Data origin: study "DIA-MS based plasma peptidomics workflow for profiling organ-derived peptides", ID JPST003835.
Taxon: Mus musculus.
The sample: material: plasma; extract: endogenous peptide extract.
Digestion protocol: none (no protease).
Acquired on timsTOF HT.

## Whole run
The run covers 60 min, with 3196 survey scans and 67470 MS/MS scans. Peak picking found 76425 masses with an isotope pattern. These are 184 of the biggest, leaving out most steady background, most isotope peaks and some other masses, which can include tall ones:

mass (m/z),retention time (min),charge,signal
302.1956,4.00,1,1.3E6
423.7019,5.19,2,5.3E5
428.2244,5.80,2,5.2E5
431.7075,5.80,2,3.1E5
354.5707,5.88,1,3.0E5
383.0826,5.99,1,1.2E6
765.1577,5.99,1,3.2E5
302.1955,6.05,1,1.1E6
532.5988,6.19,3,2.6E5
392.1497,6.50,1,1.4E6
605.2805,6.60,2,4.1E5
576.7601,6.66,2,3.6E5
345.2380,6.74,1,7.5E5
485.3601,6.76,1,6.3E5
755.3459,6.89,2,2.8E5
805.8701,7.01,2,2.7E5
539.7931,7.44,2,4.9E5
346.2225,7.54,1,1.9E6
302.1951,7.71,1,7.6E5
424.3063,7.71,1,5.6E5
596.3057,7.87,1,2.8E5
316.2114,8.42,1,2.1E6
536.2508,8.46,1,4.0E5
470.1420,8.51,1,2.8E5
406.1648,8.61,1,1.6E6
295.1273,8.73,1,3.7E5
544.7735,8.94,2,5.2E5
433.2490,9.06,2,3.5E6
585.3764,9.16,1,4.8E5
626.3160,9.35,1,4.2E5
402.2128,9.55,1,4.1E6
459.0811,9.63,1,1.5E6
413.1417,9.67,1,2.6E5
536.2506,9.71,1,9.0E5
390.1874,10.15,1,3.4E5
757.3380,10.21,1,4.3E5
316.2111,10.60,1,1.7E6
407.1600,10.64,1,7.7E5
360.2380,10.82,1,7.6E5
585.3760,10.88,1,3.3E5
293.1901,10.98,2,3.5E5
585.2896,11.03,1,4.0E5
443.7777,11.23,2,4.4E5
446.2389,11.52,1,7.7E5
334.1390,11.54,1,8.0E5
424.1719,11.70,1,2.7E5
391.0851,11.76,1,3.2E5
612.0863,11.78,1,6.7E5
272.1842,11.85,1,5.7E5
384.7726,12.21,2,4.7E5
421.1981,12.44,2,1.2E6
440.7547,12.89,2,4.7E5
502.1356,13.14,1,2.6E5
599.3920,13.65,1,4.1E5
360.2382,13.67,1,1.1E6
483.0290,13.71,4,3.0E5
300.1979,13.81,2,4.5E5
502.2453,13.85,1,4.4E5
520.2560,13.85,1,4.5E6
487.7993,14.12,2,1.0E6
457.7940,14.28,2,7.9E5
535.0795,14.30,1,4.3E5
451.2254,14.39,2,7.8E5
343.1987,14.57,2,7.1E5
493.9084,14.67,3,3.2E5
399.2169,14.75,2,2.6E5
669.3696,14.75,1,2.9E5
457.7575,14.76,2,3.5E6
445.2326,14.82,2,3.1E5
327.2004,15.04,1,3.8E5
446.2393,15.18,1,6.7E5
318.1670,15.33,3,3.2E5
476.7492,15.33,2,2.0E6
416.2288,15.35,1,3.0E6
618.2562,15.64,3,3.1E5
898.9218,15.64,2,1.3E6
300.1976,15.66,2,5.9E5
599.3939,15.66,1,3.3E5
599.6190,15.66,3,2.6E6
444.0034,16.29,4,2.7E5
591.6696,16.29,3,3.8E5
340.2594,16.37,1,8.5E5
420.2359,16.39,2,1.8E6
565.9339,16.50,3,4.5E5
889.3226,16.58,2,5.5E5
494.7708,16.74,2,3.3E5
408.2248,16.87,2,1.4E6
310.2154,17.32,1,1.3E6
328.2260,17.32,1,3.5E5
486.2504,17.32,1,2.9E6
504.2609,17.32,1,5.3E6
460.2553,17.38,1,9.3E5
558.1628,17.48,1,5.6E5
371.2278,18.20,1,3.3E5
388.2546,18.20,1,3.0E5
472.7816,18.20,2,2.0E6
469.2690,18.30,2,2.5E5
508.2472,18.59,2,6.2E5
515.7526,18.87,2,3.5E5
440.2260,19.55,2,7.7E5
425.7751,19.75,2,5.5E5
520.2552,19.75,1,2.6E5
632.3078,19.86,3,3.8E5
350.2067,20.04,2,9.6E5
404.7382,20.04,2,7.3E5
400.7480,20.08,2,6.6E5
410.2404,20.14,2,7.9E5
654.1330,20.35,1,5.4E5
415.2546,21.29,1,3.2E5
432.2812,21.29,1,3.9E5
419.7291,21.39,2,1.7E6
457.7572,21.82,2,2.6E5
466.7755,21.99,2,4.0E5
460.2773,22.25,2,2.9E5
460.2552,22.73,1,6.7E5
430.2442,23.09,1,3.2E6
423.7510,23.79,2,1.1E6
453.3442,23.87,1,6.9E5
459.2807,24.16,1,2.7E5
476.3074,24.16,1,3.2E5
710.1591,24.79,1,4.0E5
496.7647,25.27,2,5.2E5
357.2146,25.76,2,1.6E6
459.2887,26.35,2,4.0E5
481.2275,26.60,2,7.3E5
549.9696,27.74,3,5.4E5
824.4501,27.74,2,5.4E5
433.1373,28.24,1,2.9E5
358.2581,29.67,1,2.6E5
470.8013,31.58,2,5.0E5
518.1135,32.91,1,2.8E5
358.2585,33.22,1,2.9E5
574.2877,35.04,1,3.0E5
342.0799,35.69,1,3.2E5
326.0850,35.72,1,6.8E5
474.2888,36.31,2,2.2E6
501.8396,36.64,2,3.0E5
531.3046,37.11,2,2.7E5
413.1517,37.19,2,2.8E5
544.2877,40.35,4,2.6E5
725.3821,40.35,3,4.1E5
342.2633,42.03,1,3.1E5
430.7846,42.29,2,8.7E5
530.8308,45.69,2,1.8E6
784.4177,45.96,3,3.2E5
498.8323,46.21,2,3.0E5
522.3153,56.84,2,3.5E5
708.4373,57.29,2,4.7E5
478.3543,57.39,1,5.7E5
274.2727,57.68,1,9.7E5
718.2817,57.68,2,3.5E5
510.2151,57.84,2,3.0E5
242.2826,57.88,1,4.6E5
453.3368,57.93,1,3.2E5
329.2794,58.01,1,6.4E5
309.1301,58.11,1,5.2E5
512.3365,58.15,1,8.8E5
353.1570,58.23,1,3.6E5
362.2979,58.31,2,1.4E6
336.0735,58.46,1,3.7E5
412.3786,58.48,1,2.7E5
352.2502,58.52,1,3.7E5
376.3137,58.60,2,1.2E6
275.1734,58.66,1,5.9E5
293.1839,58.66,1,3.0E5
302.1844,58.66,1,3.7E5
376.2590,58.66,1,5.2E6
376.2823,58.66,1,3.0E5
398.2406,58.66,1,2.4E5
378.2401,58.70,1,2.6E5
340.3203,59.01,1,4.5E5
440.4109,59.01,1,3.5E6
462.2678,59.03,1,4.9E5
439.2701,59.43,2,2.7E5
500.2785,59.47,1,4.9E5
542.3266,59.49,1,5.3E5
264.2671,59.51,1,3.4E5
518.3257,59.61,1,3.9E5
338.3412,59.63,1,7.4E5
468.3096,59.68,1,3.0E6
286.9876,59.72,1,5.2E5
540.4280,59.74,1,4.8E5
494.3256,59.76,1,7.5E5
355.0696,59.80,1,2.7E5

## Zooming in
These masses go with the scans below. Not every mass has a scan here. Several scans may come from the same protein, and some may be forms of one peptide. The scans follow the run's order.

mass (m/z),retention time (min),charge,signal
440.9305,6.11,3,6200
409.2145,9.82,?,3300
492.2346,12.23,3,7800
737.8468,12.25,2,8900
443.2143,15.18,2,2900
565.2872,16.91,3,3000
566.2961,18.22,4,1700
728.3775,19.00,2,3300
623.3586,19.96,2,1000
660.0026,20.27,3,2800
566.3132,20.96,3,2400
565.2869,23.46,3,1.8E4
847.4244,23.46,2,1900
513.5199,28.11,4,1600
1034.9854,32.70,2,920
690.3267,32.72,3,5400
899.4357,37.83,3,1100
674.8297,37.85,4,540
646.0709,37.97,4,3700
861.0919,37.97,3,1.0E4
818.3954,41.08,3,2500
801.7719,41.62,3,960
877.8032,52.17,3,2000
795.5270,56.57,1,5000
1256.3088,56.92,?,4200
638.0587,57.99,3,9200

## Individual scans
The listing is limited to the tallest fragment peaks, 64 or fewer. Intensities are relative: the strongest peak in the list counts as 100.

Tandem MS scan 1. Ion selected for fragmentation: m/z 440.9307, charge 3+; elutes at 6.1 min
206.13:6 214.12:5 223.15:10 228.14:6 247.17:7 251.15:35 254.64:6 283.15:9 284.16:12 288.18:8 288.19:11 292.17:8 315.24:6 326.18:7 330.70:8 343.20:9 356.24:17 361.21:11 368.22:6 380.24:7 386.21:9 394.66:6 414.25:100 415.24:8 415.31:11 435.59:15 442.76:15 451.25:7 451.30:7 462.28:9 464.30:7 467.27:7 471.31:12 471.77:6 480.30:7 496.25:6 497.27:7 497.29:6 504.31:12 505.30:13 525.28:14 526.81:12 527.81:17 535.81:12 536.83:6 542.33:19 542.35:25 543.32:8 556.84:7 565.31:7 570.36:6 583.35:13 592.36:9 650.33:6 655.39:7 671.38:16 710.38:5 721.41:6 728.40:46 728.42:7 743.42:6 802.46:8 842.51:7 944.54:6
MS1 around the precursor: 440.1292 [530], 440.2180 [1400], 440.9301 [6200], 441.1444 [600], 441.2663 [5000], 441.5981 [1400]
Proposed peptide: HLKTLGEKARPA
Assignment confidence: 99%
From: Apolipoprotein A-I (Apoa1, Q00623)
Peak annotations: 414.25 y4; 728.40 y7; 251.15 b2; 542.35 y5; 356.24 int. KAR; 671.38 y6; 583.35 y11-H2O++; 526.81 y10-H2O++; 535.81 y10++; 223.15 a2; 592.36 y11++; 343.20 y3; 462.28 b4-H2O; 386.21 int. GEKA; 288.18 b5-H2O++; 480.30 b4; 471.77 y9++; 710.38 y7-H2O

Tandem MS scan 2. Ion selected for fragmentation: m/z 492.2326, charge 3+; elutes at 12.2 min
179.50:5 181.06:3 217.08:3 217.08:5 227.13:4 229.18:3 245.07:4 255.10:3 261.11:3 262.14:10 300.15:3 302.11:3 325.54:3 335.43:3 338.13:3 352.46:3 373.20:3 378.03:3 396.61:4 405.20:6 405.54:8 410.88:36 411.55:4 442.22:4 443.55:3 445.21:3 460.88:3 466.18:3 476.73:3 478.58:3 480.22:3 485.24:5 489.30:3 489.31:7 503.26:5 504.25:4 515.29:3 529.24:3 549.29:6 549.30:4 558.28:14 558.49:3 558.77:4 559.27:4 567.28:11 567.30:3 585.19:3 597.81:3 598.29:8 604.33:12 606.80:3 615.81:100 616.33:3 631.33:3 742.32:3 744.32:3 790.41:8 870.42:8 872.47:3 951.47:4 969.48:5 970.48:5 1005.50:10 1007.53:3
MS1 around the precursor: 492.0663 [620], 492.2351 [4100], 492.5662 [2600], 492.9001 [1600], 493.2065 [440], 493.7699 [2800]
Proposed peptide: DEPQSQWDKVKD
Assignment confidence: 99%
From: Apolipoprotein A-I (Apoa1, Q00623)
Peak annotations: 615.81 y10++; 410.88 y10+++; 558.28 y9-H2O++; 604.33 y5; 567.28 y9++; 262.14 y2; 1005.50 y8; 790.41 y6; 489.31 y4; 217.08 a2; 503.26 y8++; 559.27 y9-NH3++ M+1; 558.77 y9-NH3++; 606.80 y10-H2O++; 742.32 int. PQSQWD

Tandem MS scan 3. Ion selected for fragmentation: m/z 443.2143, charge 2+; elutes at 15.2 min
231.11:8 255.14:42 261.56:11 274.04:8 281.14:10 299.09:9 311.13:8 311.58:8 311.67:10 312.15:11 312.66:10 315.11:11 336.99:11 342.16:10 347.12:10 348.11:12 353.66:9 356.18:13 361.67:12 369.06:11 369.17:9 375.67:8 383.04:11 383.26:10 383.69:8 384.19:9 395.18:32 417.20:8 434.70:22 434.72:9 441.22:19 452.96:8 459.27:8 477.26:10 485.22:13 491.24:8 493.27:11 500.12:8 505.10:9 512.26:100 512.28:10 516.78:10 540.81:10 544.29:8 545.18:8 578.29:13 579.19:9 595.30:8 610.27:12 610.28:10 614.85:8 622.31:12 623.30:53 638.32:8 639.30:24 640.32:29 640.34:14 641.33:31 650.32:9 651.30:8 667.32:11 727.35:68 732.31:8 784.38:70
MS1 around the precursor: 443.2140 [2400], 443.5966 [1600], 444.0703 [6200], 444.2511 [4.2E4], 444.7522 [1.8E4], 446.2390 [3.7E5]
Proposed peptide: TGSQAWHV
Assignment confidence: 99%
From: Apolipoprotein A-I (Apoa1, Q00623)
Peak annotations: 512.26 y4; 784.38 y7; 727.35 y6; 623.30 y5-NH3; 255.14 y2; 395.18 int. AWH; 640.32 y5; 434.70 precursor-NH3++; 441.22 y3; 312.15 y5-NH3++; 383.69 y7-H2O++; 375.67 b7-H2O++

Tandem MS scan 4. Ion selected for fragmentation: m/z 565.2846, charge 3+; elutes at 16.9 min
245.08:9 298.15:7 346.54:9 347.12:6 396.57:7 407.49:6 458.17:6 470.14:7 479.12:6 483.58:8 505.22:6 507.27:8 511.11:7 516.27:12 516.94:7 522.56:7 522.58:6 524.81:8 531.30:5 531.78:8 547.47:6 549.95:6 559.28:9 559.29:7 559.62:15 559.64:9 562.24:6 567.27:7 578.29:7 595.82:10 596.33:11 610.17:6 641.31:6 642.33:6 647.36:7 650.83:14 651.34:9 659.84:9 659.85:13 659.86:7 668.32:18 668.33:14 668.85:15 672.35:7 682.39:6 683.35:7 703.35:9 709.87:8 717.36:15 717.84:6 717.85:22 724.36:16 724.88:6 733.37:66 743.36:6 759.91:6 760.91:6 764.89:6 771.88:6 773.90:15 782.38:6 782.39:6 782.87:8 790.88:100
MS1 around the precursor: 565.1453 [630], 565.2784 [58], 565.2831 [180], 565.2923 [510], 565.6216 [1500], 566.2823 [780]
Proposed peptide: LDEFQKKWKEDVE
Assignment confidence: 99%
From: Apolipoprotein A-I (Apoa1, Q00623)
Peak annotations: 790.88 y12++; 733.37 y11++; 724.36 b11++; 668.85 y10++; 773.90 b12++; 659.84 y10-H2O++; 559.28 precursor-H2O+++; 782.87 y12-NH3++ M+1; 764.89 b12-H2O++; 743.36 b6-H2O; 782.38 y12-NH3++; 505.22 b4; 531.30 y8++

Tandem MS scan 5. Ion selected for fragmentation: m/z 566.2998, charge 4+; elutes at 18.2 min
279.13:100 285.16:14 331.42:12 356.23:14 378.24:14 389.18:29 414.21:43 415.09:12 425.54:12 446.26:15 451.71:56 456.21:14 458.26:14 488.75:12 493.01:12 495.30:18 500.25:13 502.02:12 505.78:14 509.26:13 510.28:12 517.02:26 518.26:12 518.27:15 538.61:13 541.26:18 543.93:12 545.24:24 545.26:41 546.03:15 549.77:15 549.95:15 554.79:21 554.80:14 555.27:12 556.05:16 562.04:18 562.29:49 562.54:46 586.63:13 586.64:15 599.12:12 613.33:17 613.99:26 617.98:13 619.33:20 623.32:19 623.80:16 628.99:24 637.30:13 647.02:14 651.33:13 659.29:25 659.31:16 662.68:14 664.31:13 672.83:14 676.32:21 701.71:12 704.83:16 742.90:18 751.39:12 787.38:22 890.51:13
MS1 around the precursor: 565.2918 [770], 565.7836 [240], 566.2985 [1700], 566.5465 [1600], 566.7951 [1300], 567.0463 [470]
Proposed peptide: RQEMNKDLEEVKQKVQPY
Assignment confidence: 90%
From: Apolipoprotein A-I (Apoa1, Q00623)
Peak annotations: 279.13 y2; 451.71 b7++; 414.21 b3; 389.18 y3-H2O; 659.29 b5; 545.24 b4; 787.38 b6; 619.33 b15+++; 562.04 precursor-NH3++++; 495.30 y8++; 285.16 b2; 637.30 b10++; 890.51 y7

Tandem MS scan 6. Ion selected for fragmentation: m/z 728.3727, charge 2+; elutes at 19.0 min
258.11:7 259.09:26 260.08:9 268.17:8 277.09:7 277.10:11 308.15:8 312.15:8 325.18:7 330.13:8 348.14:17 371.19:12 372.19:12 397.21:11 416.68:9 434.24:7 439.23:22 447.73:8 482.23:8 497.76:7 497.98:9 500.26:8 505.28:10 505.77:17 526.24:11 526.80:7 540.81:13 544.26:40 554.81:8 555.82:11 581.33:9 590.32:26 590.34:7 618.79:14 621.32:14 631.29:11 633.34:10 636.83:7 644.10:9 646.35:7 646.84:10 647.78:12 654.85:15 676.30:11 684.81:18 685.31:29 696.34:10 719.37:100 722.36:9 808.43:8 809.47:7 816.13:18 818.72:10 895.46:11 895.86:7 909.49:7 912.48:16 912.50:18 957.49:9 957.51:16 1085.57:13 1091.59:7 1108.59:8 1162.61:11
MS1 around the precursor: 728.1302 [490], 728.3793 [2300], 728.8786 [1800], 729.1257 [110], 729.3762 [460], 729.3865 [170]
Proposed peptide: QELQGRLSPVAEE
Assignment confidence: 99%
From: Apolipoprotein A-I (Apoa1, Q00623)
Peak annotations: 719.37 precursor-H2O++; 544.26 y5; 590.32 b11++; 259.09 y2-H2O; 912.50 b8; 348.14 y3; 654.85 b12++; 1085.57 y10; 371.19 b3; 895.46 b8-NH3; 1162.61 b11-NH3; 277.10 y2; 397.21 int. PVAE; 526.24 y5-H2O; 631.29 y6; 505.28 b9++; 957.49 y9; 581.33 b11-H2O++; 554.81 b10++; 330.13 y3-H2O; 268.17 int. PVA; 808.43 b7-NH3; 447.73 b8-H2O++; 1108.59 b10; 482.23 b4-NH3; 1091.59 b10-NH3; 258.11 b2

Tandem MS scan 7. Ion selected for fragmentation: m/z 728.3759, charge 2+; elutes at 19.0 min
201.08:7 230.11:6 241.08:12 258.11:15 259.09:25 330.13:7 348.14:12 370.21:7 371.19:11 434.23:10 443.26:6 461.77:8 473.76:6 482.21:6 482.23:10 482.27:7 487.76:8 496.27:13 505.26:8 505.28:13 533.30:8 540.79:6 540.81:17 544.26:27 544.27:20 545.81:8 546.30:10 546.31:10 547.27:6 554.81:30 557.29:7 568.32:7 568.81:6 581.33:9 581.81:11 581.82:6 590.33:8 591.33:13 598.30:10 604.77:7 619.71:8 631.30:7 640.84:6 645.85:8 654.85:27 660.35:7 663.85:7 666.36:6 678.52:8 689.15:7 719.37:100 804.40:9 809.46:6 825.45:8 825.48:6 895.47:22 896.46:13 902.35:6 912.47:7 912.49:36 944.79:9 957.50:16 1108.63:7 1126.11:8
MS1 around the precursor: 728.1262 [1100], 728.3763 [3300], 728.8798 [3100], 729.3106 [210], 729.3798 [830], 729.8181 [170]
The same precursor as scan 6 and at about the same time. The peaks in common include that scan's b9++, b10++, b11++, b12++, y3, y5, y6 and y9.
Proposed peptide: QELQGRLSPVAEE
Assignment confidence: 99%
From: Apolipoprotein A-I (Apoa1, Q00623)
Peak annotations: 719.37 precursor-H2O++; 912.49 b8; 554.81 b10++; 654.85 b12++; 544.26 y5; 259.09 y2-H2O; 895.47 b8-NH3; 957.50 y9; 258.11 b2; 505.28 b9++; 496.27 b9-H2O++; 241.08 b2-NH3; 348.14 y3; 371.19 b3; 581.81 b11-NH3++; 546.30 b10-NH3++; 482.23 b4-NH3; 546.31 b10-H2O++ M+1; 581.33 b11-H2O++; 825.45 b7; 590.33 b11++; 645.85 b12-H2O++; 545.81 b10-H2O++; 330.13 y3-H2O; 1108.63 b10; 631.30 y6; 230.11 a2

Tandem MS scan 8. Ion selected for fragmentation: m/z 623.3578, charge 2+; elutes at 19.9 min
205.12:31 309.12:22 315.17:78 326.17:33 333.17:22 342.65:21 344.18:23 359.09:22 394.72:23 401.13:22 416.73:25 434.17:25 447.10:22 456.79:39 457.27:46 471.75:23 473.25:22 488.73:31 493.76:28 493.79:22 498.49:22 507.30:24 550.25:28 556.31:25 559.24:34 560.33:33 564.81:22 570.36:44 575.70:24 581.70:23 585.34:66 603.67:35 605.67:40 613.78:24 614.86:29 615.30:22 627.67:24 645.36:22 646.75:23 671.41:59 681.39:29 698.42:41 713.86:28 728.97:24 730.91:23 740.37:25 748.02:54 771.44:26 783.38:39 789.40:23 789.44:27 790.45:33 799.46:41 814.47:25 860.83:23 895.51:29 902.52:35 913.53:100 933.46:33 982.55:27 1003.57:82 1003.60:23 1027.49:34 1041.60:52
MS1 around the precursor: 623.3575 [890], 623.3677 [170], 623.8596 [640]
Proposed peptide: LETLKTQVQSV
Assignment confidence: 99%
From: Apolipoprotein A-I (Apoa1, Q00623)
Peak annotations: 913.53 b8; 1003.57 y9; 315.17 y3-H2O; 1041.60 b9; 457.27 b4; 902.52 y8; 326.17 b3-H2O; 205.12 y2; 895.51 b8-H2O; 789.44 y7; 771.44 y7-H2O; 814.47 b7; 556.31 b10-NH3++; 344.18 b3; 333.17 y3; 493.79 y9-NH3++; 564.81 b10++

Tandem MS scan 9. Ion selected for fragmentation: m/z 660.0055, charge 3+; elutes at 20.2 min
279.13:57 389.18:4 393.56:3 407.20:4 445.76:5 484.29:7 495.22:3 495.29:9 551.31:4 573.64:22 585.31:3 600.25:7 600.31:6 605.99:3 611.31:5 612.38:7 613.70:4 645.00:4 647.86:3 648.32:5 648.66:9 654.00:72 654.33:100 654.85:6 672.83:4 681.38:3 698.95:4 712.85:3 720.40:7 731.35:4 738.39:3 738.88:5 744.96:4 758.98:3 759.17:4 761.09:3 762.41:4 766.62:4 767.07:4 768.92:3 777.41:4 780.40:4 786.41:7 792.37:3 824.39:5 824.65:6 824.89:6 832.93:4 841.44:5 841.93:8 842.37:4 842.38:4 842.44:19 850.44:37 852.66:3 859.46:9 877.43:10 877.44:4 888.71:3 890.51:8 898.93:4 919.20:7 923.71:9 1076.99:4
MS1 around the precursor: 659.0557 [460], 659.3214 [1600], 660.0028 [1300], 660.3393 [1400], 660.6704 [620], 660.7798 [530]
Against scan 5, this peptide measures about 284.18 Da lighter. Recurring here: scan 5's y2, y7 and y8++.
Proposed peptide: EMNKDLEEVKQKVQPY
Assignment confidence: 99%
From: Apolipoprotein A-I (Apoa1, Q00623)
Peak annotations: 654.33 precursor-NH3+++; 654.00 precursor-H2O+++; 279.13 y2; 850.44 b14++; 859.46 y14++; 495.29 y8++; 890.51 y7; 841.93 b14-NH3++; 484.29 int. QKVQ; 600.25 b5-H2O; 786.41 b13++; 445.76 y7++; 841.44 b14-H2O++; 842.37 b7-H2O; 777.41 b13-H2O++; 672.83 b11++; 731.35 b6; 407.20 y3; 551.31 y9-NH3++; 762.41 y6; 389.18 y3-H2O; 738.39 y12++; 495.22 b8++

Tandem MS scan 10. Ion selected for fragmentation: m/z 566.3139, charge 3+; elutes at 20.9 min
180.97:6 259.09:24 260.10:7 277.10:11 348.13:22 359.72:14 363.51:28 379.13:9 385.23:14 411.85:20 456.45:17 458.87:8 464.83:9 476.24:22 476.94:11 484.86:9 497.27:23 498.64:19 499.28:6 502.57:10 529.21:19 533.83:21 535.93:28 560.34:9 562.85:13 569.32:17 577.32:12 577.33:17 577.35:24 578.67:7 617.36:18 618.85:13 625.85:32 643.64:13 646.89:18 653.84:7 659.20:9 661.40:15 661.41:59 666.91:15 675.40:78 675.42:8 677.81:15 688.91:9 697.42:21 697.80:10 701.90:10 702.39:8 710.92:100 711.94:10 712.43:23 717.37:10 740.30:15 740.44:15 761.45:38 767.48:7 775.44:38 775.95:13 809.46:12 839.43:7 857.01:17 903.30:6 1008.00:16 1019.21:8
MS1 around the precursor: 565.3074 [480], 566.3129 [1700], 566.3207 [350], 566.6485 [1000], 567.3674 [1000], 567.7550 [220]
Relative to scan 7, this peptide measures about 241.18 Da heavier. The peaks in common include that scan's y3. Shifted by that mass, divided by the ion's charge: scan 7's b2 to 499.28 (b4 here), b10++ to 675.40 (b12++ here), b11++ to 710.92 (b13++ here), b12++ to 775.44 (b14++ here).
Proposed peptide: KLQELQGRLSPVAEE
Assignment confidence: 99%
From: Apolipoprotein A-I (Apoa1, Q00623)
Peak annotations: 710.92 b13++; 675.40 b12++; 775.44 b14++; 625.85 b11++; 259.09 y2-H2O; 348.13 y3; 533.83 b9++; 617.36 b11-NH3++; 577.33 b10++; 740.44 b6; 277.10 y2; 701.90 b13-H2O++; 499.28 b4

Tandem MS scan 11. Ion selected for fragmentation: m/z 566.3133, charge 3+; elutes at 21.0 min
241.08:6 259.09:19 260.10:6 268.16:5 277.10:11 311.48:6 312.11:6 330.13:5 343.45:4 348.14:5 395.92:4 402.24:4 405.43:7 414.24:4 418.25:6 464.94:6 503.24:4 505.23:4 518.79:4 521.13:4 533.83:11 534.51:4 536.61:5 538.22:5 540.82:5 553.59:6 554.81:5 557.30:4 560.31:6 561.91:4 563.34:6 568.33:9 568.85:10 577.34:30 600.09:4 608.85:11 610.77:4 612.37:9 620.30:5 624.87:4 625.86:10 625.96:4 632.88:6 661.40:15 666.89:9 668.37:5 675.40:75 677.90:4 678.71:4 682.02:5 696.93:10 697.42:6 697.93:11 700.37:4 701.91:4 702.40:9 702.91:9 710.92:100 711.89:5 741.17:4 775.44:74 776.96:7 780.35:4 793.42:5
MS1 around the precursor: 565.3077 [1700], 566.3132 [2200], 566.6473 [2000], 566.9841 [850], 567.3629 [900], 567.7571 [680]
Same precursor as scan 10 and at about the same time. Recurring here: scan 10's b9++, b10++, b11++, b12++, b13++, b14++, y2 and y3.
Proposed peptide: KLQELQGRLSPVAEE
Assignment confidence: 99%
From: Apolipoprotein A-I (Apoa1, Q00623)
Peak annotations: 710.92 b13++; 675.40 b12++; 775.44 b14++; 577.34 b10++; 259.09 y2-H2O; 277.10 y2; 533.83 b9++; 625.86 b11++; 666.89 b12-NH3++; 612.37 b5; 568.33 b10-H2O++; 702.91 b13-NH3++ M+1; 702.40 b13-NH3++; 560.31 precursor-H2O+++; 348.14 y3; 330.13 y3-H2O; 414.24 int. GRLS; 701.91 b13-H2O++

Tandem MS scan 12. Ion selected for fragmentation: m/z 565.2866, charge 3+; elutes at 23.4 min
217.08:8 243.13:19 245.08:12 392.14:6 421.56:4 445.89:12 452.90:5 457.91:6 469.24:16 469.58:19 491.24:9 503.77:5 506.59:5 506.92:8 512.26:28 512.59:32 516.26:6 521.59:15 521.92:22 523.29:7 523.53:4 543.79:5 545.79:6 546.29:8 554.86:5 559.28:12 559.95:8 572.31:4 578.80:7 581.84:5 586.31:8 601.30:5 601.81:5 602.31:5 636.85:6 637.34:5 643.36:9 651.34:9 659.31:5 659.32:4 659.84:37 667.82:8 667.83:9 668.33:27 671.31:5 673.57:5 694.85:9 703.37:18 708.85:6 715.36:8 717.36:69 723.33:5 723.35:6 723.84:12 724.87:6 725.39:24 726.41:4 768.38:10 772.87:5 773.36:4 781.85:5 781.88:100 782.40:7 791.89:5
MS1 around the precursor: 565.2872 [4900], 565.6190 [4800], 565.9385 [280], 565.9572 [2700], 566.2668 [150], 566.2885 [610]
Proposed peptide: DEFQKKWKEDVEL
Assignment confidence: 99%
From: Apolipoprotein A-I (Apoa1, Q00623)
Peak annotations: 781.88 b12++; 717.36 b11++; 725.39 y11++; 243.13 y2-H2O; 245.08 b2; 559.28 precursor-H2O+++; 217.08 a2; 667.82 b10++; 546.29 b8++ M+1; 715.36 y6-NH3; 392.14 b3; 545.79 b8++; 708.85 b11-NH3++; 772.87 b12-H2O++; 601.81 b9-H2O++ M+1; 602.31 b9-H2O++ M+2; 659.31 b10-NH3++; 601.30 b9-H2O++; 773.36 b12-NH3++

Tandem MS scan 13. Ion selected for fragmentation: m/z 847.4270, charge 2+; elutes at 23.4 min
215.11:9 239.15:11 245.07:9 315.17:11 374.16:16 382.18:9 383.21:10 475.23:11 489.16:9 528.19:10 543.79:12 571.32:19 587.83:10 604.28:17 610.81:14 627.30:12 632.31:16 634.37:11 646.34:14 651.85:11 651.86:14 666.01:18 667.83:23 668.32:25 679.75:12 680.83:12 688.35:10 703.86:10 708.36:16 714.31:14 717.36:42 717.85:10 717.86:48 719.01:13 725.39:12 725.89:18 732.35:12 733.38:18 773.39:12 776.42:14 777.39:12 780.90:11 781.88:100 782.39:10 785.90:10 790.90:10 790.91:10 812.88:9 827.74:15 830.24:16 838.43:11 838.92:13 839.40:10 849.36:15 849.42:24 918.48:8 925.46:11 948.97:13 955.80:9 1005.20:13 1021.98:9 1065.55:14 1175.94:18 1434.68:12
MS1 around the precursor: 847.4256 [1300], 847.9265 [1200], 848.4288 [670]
The same neutral mass as scan 12, at another charge and at about the same time. Shared peaks include scan 12's b2, b10++, b11++, b12++ and y11++.
Proposed peptide: DEFQKKWKEDVEL
Assignment confidence: 99%
From: Apolipoprotein A-I (Apoa1, Q00623)
Peak annotations: 781.88 b12++; 717.86 b11++ M+1; 717.36 b11++; 668.32 b10++ M+1; 667.83 b10++; 725.89 y11++ M+1; 604.28 y5; 708.36 b11-H2O++; 651.86 y10++; 838.92 precursor-NH3++; 725.39 y11++; 475.23 y4; 838.43 precursor-H2O++; 780.90 y12-H2O++; 587.83 y9++; 245.07 b2

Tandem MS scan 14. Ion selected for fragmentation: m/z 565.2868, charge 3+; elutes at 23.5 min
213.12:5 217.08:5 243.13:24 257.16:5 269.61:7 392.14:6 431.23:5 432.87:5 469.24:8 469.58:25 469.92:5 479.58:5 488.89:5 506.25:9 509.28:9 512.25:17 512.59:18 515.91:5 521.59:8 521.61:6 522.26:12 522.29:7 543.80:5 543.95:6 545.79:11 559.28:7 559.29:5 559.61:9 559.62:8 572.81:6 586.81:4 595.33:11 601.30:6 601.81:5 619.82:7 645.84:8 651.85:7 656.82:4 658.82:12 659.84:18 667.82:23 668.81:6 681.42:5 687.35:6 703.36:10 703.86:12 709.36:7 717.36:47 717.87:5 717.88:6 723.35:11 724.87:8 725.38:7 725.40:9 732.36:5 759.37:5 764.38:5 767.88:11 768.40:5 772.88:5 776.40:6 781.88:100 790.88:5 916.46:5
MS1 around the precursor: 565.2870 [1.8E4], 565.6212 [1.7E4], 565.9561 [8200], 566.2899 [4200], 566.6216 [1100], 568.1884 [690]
The same precursor as scan 12 and at about the same time. Recurring here: that scan's b3, b8++, b10++, b11++, b12++ and y11++.
Proposed peptide: DEFQKKWKEDVEL
Assignment confidence: 99%
From: Apolipoprotein A-I (Apoa1, Q00623)
Peak annotations: 781.88 b12++; 717.36 b11++; 243.13 y2-H2O; 667.82 b10++; 658.82 b10-H2O++; 545.79 b8++; 559.61 precursor-NH3+++; 725.40 y11++; 559.62 precursor-H2O+++ M+1; 559.28 precursor-H2O+++; 651.85 y10++; 392.14 b3; 601.30 b9-H2O++; 776.40 b6; 759.37 b6-NH3; 217.08 a2; 772.88 b12-H2O++

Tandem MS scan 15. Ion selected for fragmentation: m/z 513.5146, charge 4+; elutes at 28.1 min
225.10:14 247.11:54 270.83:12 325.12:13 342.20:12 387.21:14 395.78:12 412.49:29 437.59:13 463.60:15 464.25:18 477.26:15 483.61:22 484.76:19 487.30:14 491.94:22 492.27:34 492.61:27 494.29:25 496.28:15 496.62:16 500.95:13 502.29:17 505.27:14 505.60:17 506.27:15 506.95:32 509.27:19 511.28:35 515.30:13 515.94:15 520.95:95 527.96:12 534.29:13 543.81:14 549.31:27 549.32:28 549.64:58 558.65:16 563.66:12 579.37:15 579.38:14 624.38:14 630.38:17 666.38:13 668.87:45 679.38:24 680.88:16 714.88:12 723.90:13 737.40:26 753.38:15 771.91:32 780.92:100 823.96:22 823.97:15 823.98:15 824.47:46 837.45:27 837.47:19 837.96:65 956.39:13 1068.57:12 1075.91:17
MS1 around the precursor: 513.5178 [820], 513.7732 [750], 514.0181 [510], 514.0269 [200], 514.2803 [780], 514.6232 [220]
Proposed peptide: GEKARPALEDLRHSLMPM
Assignment confidence: 90%
From: Apolipoprotein A-I (Apoa1, Q00623)
Peak annotations: 780.92 b14++; 520.95 b14+++; 247.11 y2; 668.87 b12++; 771.91 b14-H2O++; 837.45 b15++; 737.40 b13++; 494.29 int. LRHS; 491.94 b13+++; 509.27 precursor-NH3++++; 558.65 b15+++; 534.29 b10++

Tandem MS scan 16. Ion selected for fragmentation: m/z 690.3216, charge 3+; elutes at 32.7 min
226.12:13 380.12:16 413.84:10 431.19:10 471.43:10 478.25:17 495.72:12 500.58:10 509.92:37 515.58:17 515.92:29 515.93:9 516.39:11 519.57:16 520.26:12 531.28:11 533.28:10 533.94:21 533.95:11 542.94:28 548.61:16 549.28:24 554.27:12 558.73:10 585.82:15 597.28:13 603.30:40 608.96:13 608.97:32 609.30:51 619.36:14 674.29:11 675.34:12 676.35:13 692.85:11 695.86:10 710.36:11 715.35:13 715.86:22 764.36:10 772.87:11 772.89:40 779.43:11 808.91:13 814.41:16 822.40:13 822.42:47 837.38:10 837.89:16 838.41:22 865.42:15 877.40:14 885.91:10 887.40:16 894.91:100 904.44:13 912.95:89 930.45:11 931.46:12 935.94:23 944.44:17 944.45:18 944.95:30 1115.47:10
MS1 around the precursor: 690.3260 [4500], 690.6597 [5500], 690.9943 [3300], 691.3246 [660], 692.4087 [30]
Proposed peptide: DEPQSQWDKVKDFANVY
Assignment confidence: 90%
From: Apolipoprotein A-I (Apoa1, Q00623)
Peak annotations: 894.91 b15++; 912.95 y15++; 609.30 y15+++ M+1; 608.97 y15+++; 944.95 b16++ M+1; 935.94 b16-NH3++; 838.41 y7-H2O; 944.45 b16++; 478.25 y8++; 837.89 b14++; 904.44 y15-NH3++; 692.85 y11++; 885.91 b15-H2O++

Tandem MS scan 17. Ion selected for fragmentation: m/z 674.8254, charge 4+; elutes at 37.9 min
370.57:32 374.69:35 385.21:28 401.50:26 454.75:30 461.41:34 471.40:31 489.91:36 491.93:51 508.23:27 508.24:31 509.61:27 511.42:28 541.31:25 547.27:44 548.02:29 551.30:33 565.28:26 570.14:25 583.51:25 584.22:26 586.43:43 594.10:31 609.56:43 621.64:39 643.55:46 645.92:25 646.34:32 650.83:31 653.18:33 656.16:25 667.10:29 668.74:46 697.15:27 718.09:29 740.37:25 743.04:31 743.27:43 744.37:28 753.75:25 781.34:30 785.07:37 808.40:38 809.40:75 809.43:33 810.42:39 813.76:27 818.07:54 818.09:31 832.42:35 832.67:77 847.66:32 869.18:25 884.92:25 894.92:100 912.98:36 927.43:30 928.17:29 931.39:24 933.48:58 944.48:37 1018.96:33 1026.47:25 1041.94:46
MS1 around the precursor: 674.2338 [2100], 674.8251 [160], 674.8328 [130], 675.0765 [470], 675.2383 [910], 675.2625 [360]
Proposed peptide: DEPQSQWDKVKDFANVYVDAVKD
Assignment confidence: 90%
From: Apolipoprotein A-I (Apoa1, Q00623)
Peak annotations: 894.92 b15++; 809.40 y7; 818.07 y21+++; 547.27 y5; 646.34 y6; 743.04 y19+++; 454.75 y8++

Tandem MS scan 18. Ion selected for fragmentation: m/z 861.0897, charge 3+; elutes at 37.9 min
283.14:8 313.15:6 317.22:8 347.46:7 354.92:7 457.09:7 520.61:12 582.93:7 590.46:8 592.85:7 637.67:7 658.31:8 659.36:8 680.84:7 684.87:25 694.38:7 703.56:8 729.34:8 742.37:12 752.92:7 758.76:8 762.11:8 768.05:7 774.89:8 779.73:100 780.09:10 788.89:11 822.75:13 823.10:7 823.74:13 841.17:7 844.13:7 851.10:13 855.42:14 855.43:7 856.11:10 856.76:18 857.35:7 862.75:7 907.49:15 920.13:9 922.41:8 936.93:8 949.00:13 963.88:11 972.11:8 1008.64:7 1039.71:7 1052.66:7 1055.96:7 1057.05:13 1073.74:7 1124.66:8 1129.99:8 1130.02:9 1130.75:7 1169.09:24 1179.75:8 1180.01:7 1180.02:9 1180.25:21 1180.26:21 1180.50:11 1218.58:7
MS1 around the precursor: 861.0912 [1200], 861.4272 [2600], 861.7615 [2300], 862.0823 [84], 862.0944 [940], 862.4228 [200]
Compared with scan 16, the neutral mass is about 512.30 Da heavier. Shifted by that mass, divided by the ion's charge: scan 16's y11++ to 949.00 (y16++ here), y15++ to 1169.09 (y20++ here), y15+++ to 779.73 (y20+++ here).
Proposed peptide: DEPQSQWDKVKDFANVYVDAVK
Assignment confidence: 90%
From: Apolipoprotein A-I (Apoa1, Q00623)
Peak annotations: 779.73 y20+++; 684.87 y12++; 1169.09 y20++; 907.49 y8; 855.42 precursor-NH3+++; 949.00 y16++; 822.75 y21+++; 317.22 y3; 694.38 y6

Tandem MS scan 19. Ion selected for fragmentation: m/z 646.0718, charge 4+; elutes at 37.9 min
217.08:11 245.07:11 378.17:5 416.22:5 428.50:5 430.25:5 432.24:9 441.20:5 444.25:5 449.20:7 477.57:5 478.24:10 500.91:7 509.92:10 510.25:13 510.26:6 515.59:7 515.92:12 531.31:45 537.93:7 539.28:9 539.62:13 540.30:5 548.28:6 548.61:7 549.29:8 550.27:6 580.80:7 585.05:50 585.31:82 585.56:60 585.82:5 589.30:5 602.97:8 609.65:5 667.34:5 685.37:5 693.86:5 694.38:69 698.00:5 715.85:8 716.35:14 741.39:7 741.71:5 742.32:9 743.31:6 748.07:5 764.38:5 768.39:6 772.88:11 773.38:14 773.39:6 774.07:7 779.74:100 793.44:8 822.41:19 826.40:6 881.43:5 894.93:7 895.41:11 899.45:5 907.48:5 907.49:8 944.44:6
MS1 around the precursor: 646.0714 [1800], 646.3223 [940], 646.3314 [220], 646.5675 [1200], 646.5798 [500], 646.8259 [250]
The same neutral mass as scan 18, in a different charge state and at about the same time. The peaks in common include that scan's y6, y8 and y20+++.
Proposed peptide: DEPQSQWDKVKDFANVYVDAVK
Assignment confidence: 90%
From: Apolipoprotein A-I (Apoa1, Q00623)
Peak annotations: 779.74 y20+++; 585.31 y20++++ M+1; 694.38 y6; 585.56 y20++++ M+2; 585.05 y20++++; 531.31 y5; 217.08 a2; 245.07 b2; 742.32 int. PQSQWD; 432.24 y4; 907.49 y8; 793.44 y7; 449.20 int. YVDA; 894.93 b15++; 944.44 b16++; 378.17 int. YVD

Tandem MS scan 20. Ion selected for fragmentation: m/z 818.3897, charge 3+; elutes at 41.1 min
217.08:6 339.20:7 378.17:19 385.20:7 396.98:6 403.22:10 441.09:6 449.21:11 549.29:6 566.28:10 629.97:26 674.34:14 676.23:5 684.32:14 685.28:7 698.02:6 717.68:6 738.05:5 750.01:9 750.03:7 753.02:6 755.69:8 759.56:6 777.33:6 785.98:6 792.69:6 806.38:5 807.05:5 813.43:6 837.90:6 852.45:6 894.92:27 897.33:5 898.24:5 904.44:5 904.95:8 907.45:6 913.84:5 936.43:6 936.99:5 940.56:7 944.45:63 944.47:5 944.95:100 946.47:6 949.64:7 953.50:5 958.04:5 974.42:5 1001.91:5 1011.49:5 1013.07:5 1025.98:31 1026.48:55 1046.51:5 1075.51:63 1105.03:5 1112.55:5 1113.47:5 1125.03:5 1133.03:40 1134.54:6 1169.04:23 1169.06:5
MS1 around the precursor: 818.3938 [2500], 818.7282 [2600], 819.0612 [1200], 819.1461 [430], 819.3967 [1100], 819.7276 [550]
Compared with scan 19, this peptide measures about 128.11 Da lighter. Shared peaks include scan 19's b15++ and b16++. Moved by the same mass: that scan's y6 to 566.28 (y5 here).
Proposed peptide: DEPQSQWDKVKDFANVYVDAV
Assignment confidence: 90%
From: Apolipoprotein A-I (Apoa1, Q00623)
Peak annotations: 944.95 b16++ M+1; 944.45 b16++; 1075.51 b18++; 1026.48 b17++ M+1; 1133.03 b19++; 1025.98 b17++; 894.92 b15++; 378.17 int. YVD; 449.21 int. YVDA; 403.22 y4; 566.28 y5; 685.28 b6; 837.90 b14++; 217.08 a2

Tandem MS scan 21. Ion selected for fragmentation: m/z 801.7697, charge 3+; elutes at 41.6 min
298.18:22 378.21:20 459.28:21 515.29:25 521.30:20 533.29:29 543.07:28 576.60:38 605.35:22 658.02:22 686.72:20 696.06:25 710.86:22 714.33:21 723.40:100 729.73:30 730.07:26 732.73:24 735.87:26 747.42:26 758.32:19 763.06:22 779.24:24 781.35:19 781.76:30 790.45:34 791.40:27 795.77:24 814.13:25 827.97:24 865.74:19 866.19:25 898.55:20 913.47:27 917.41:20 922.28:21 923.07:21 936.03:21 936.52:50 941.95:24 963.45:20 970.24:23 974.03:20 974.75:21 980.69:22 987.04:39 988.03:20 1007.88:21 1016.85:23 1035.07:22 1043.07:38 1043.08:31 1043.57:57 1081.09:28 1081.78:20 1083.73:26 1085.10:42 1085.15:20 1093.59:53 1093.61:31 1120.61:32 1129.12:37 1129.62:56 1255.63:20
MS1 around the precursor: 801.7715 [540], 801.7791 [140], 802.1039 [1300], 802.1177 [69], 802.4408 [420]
Proposed peptide: LETLKTQVQSVIDKASETLTAQ
Assignment confidence: 90%
From: Apolipoprotein A-I (Apoa1, Q00623)
Peak annotations: 1043.57 b19++ M+1; 1129.62 b21++ M+1; 1093.59 b20++; 1043.07 b19++; 1129.12 b21++; 1120.61 b21-NH3++; 533.29 y5; 1081.09 y20++; 827.97 b15++; 795.77 precursor-H2O+++; 605.35 b11-H2O++; 521.30 b9++

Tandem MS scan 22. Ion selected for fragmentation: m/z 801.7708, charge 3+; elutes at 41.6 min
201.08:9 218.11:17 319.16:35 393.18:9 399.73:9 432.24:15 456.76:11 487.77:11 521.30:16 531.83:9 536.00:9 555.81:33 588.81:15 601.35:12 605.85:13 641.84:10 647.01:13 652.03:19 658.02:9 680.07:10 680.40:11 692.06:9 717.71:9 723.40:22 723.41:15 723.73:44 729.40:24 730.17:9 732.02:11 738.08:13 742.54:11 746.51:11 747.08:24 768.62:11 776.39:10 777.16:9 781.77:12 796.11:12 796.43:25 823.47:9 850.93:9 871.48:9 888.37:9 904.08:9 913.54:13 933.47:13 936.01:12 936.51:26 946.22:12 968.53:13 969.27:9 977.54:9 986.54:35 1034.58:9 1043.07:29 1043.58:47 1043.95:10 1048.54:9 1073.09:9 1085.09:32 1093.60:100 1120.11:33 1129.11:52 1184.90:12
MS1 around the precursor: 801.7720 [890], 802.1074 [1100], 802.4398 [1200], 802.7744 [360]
Same precursor as scan 21 and at about the same time. Shared peaks include that scan's b9++, b19++, b20++ and b21++.
Proposed peptide: LETLKTQVQSVIDKASETLTAQ
Assignment confidence: 90%
From: Apolipoprotein A-I (Apoa1, Q00623)
Peak annotations: 1093.60 b20++; 1129.11 b21++; 1043.58 b19++ M+1; 319.16 y3; 986.54 b18++; 555.81 b10-H2O++; 1120.11 b21-H2O++; 1085.09 b20-NH3++; 1043.07 b19++; 218.11 y2; 521.30 b9++; 588.81 y11++; 432.24 y4; 913.54 b8; 796.11 precursor-NH3+++; 936.01 b17++; 1034.58 b19-NH3++; 871.48 b16++; 850.93 y16-NH3++; 977.54 b18-H2O++

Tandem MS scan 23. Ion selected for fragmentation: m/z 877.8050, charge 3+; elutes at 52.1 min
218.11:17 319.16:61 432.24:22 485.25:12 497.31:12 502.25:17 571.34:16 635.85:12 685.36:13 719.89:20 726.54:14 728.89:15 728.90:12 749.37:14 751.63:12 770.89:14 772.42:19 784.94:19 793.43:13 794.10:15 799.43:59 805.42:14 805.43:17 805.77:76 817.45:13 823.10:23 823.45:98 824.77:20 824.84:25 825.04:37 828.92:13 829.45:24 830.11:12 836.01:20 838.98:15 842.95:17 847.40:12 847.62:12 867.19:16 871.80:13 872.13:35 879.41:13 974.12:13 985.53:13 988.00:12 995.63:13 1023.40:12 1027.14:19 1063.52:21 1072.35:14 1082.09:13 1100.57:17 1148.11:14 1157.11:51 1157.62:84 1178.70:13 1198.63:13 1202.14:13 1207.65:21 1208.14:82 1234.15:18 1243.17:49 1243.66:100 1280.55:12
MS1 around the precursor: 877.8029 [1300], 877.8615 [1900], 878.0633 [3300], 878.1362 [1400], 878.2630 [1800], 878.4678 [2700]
Compared with scan 22, this peptide measures about 228.10 Da heavier. Recurring here: scan 22's y2, y3 and y4. Moved by the same mass, divided by the ion's charge: scan 22's b16++ to 985.53 (b18++ here), b18++ to 1100.57 (b20++ here), b19++ to 1157.11 (b21++ here), b20++ to 1207.65 (b22++ here), b21++ to 1243.17 (b23++ here).
Proposed peptide: PMLETLKTQVQSVIDKASETLTAQ
Assignment confidence: 90%
From: Apolipoprotein A-I (Apoa1, Q00623)
Peak annotations: 1157.62 b21++ M+1; 319.16 y3; 1157.11 b21++; 1243.17 b23++; 872.13 precursor-NH3+++; 432.24 y4; 1063.52 y10; 1207.65 b22++; 719.89 b13-NH3++; 784.94 b14++; 1234.15 b23-H2O++; 218.11 y2; 1100.57 b20++; 1148.11 b21-H2O++; 749.37 y7; 985.53 b18++; 1202.14 y22++; 871.80 precursor-H2O+++; 685.36 b6; 1198.63 b22-H2O++

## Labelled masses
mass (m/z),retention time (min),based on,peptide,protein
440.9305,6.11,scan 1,HLKTLGEKARPA,Apoa1
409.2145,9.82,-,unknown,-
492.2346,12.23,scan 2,DEPQSQWDKVKD,Apoa1
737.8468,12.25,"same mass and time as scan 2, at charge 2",DEPQSQWDKVKD,Apoa1
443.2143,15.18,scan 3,TGSQAWHV,Apoa1
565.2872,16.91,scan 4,LDEFQKKWKEDVE,Apoa1
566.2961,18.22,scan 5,RQEMNKDLEEVKQKVQPY,Apoa1
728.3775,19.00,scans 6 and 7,QELQGRLSPVAEE,Apoa1
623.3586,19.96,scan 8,LETLKTQVQSV,Apoa1
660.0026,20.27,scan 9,EMNKDLEEVKQKVQPY,Apoa1
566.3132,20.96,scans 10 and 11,KLQELQGRLSPVAEE,Apoa1
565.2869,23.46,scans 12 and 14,DEFQKKWKEDVEL,Apoa1
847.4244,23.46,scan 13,DEFQKKWKEDVEL,Apoa1
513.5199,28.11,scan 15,GEKARPALEDLRHSLMPM,Apoa1
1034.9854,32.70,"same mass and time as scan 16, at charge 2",DEPQSQWDKVKDFANVY,Apoa1
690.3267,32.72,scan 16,DEPQSQWDKVKDFANVY,Apoa1
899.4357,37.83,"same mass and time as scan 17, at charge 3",DEPQSQWDKVKDFANVYVDAVKD,Apoa1
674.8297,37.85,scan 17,DEPQSQWDKVKDFANVYVDAVKD,Apoa1
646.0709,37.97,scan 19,DEPQSQWDKVKDFANVYVDAVK,Apoa1
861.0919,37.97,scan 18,DEPQSQWDKVKDFANVYVDAVK,Apoa1
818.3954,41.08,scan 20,DEPQSQWDKVKDFANVYVDAV,Apoa1
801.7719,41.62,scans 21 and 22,LETLKTQVQSVIDKASETLTAQ,Apoa1
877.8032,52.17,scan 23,PMLETLKTQVQSVIDKASETLTAQ,Apoa1
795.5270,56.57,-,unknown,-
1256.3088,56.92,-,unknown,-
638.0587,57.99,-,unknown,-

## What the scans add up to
- Scans 1, 2, 3, 4, 5, 6, 7, 8, 9, 10, 11, 12, 13, 14, 15, 16, 17, 18, 19, 20, 21, 22 and 23: 17 peptides of Apolipoprotein A-I (Apoa1, Q00623). These scans cover residues 14-21, 25-47, 106-137, 156-170 and 220-264 of its 264 residues.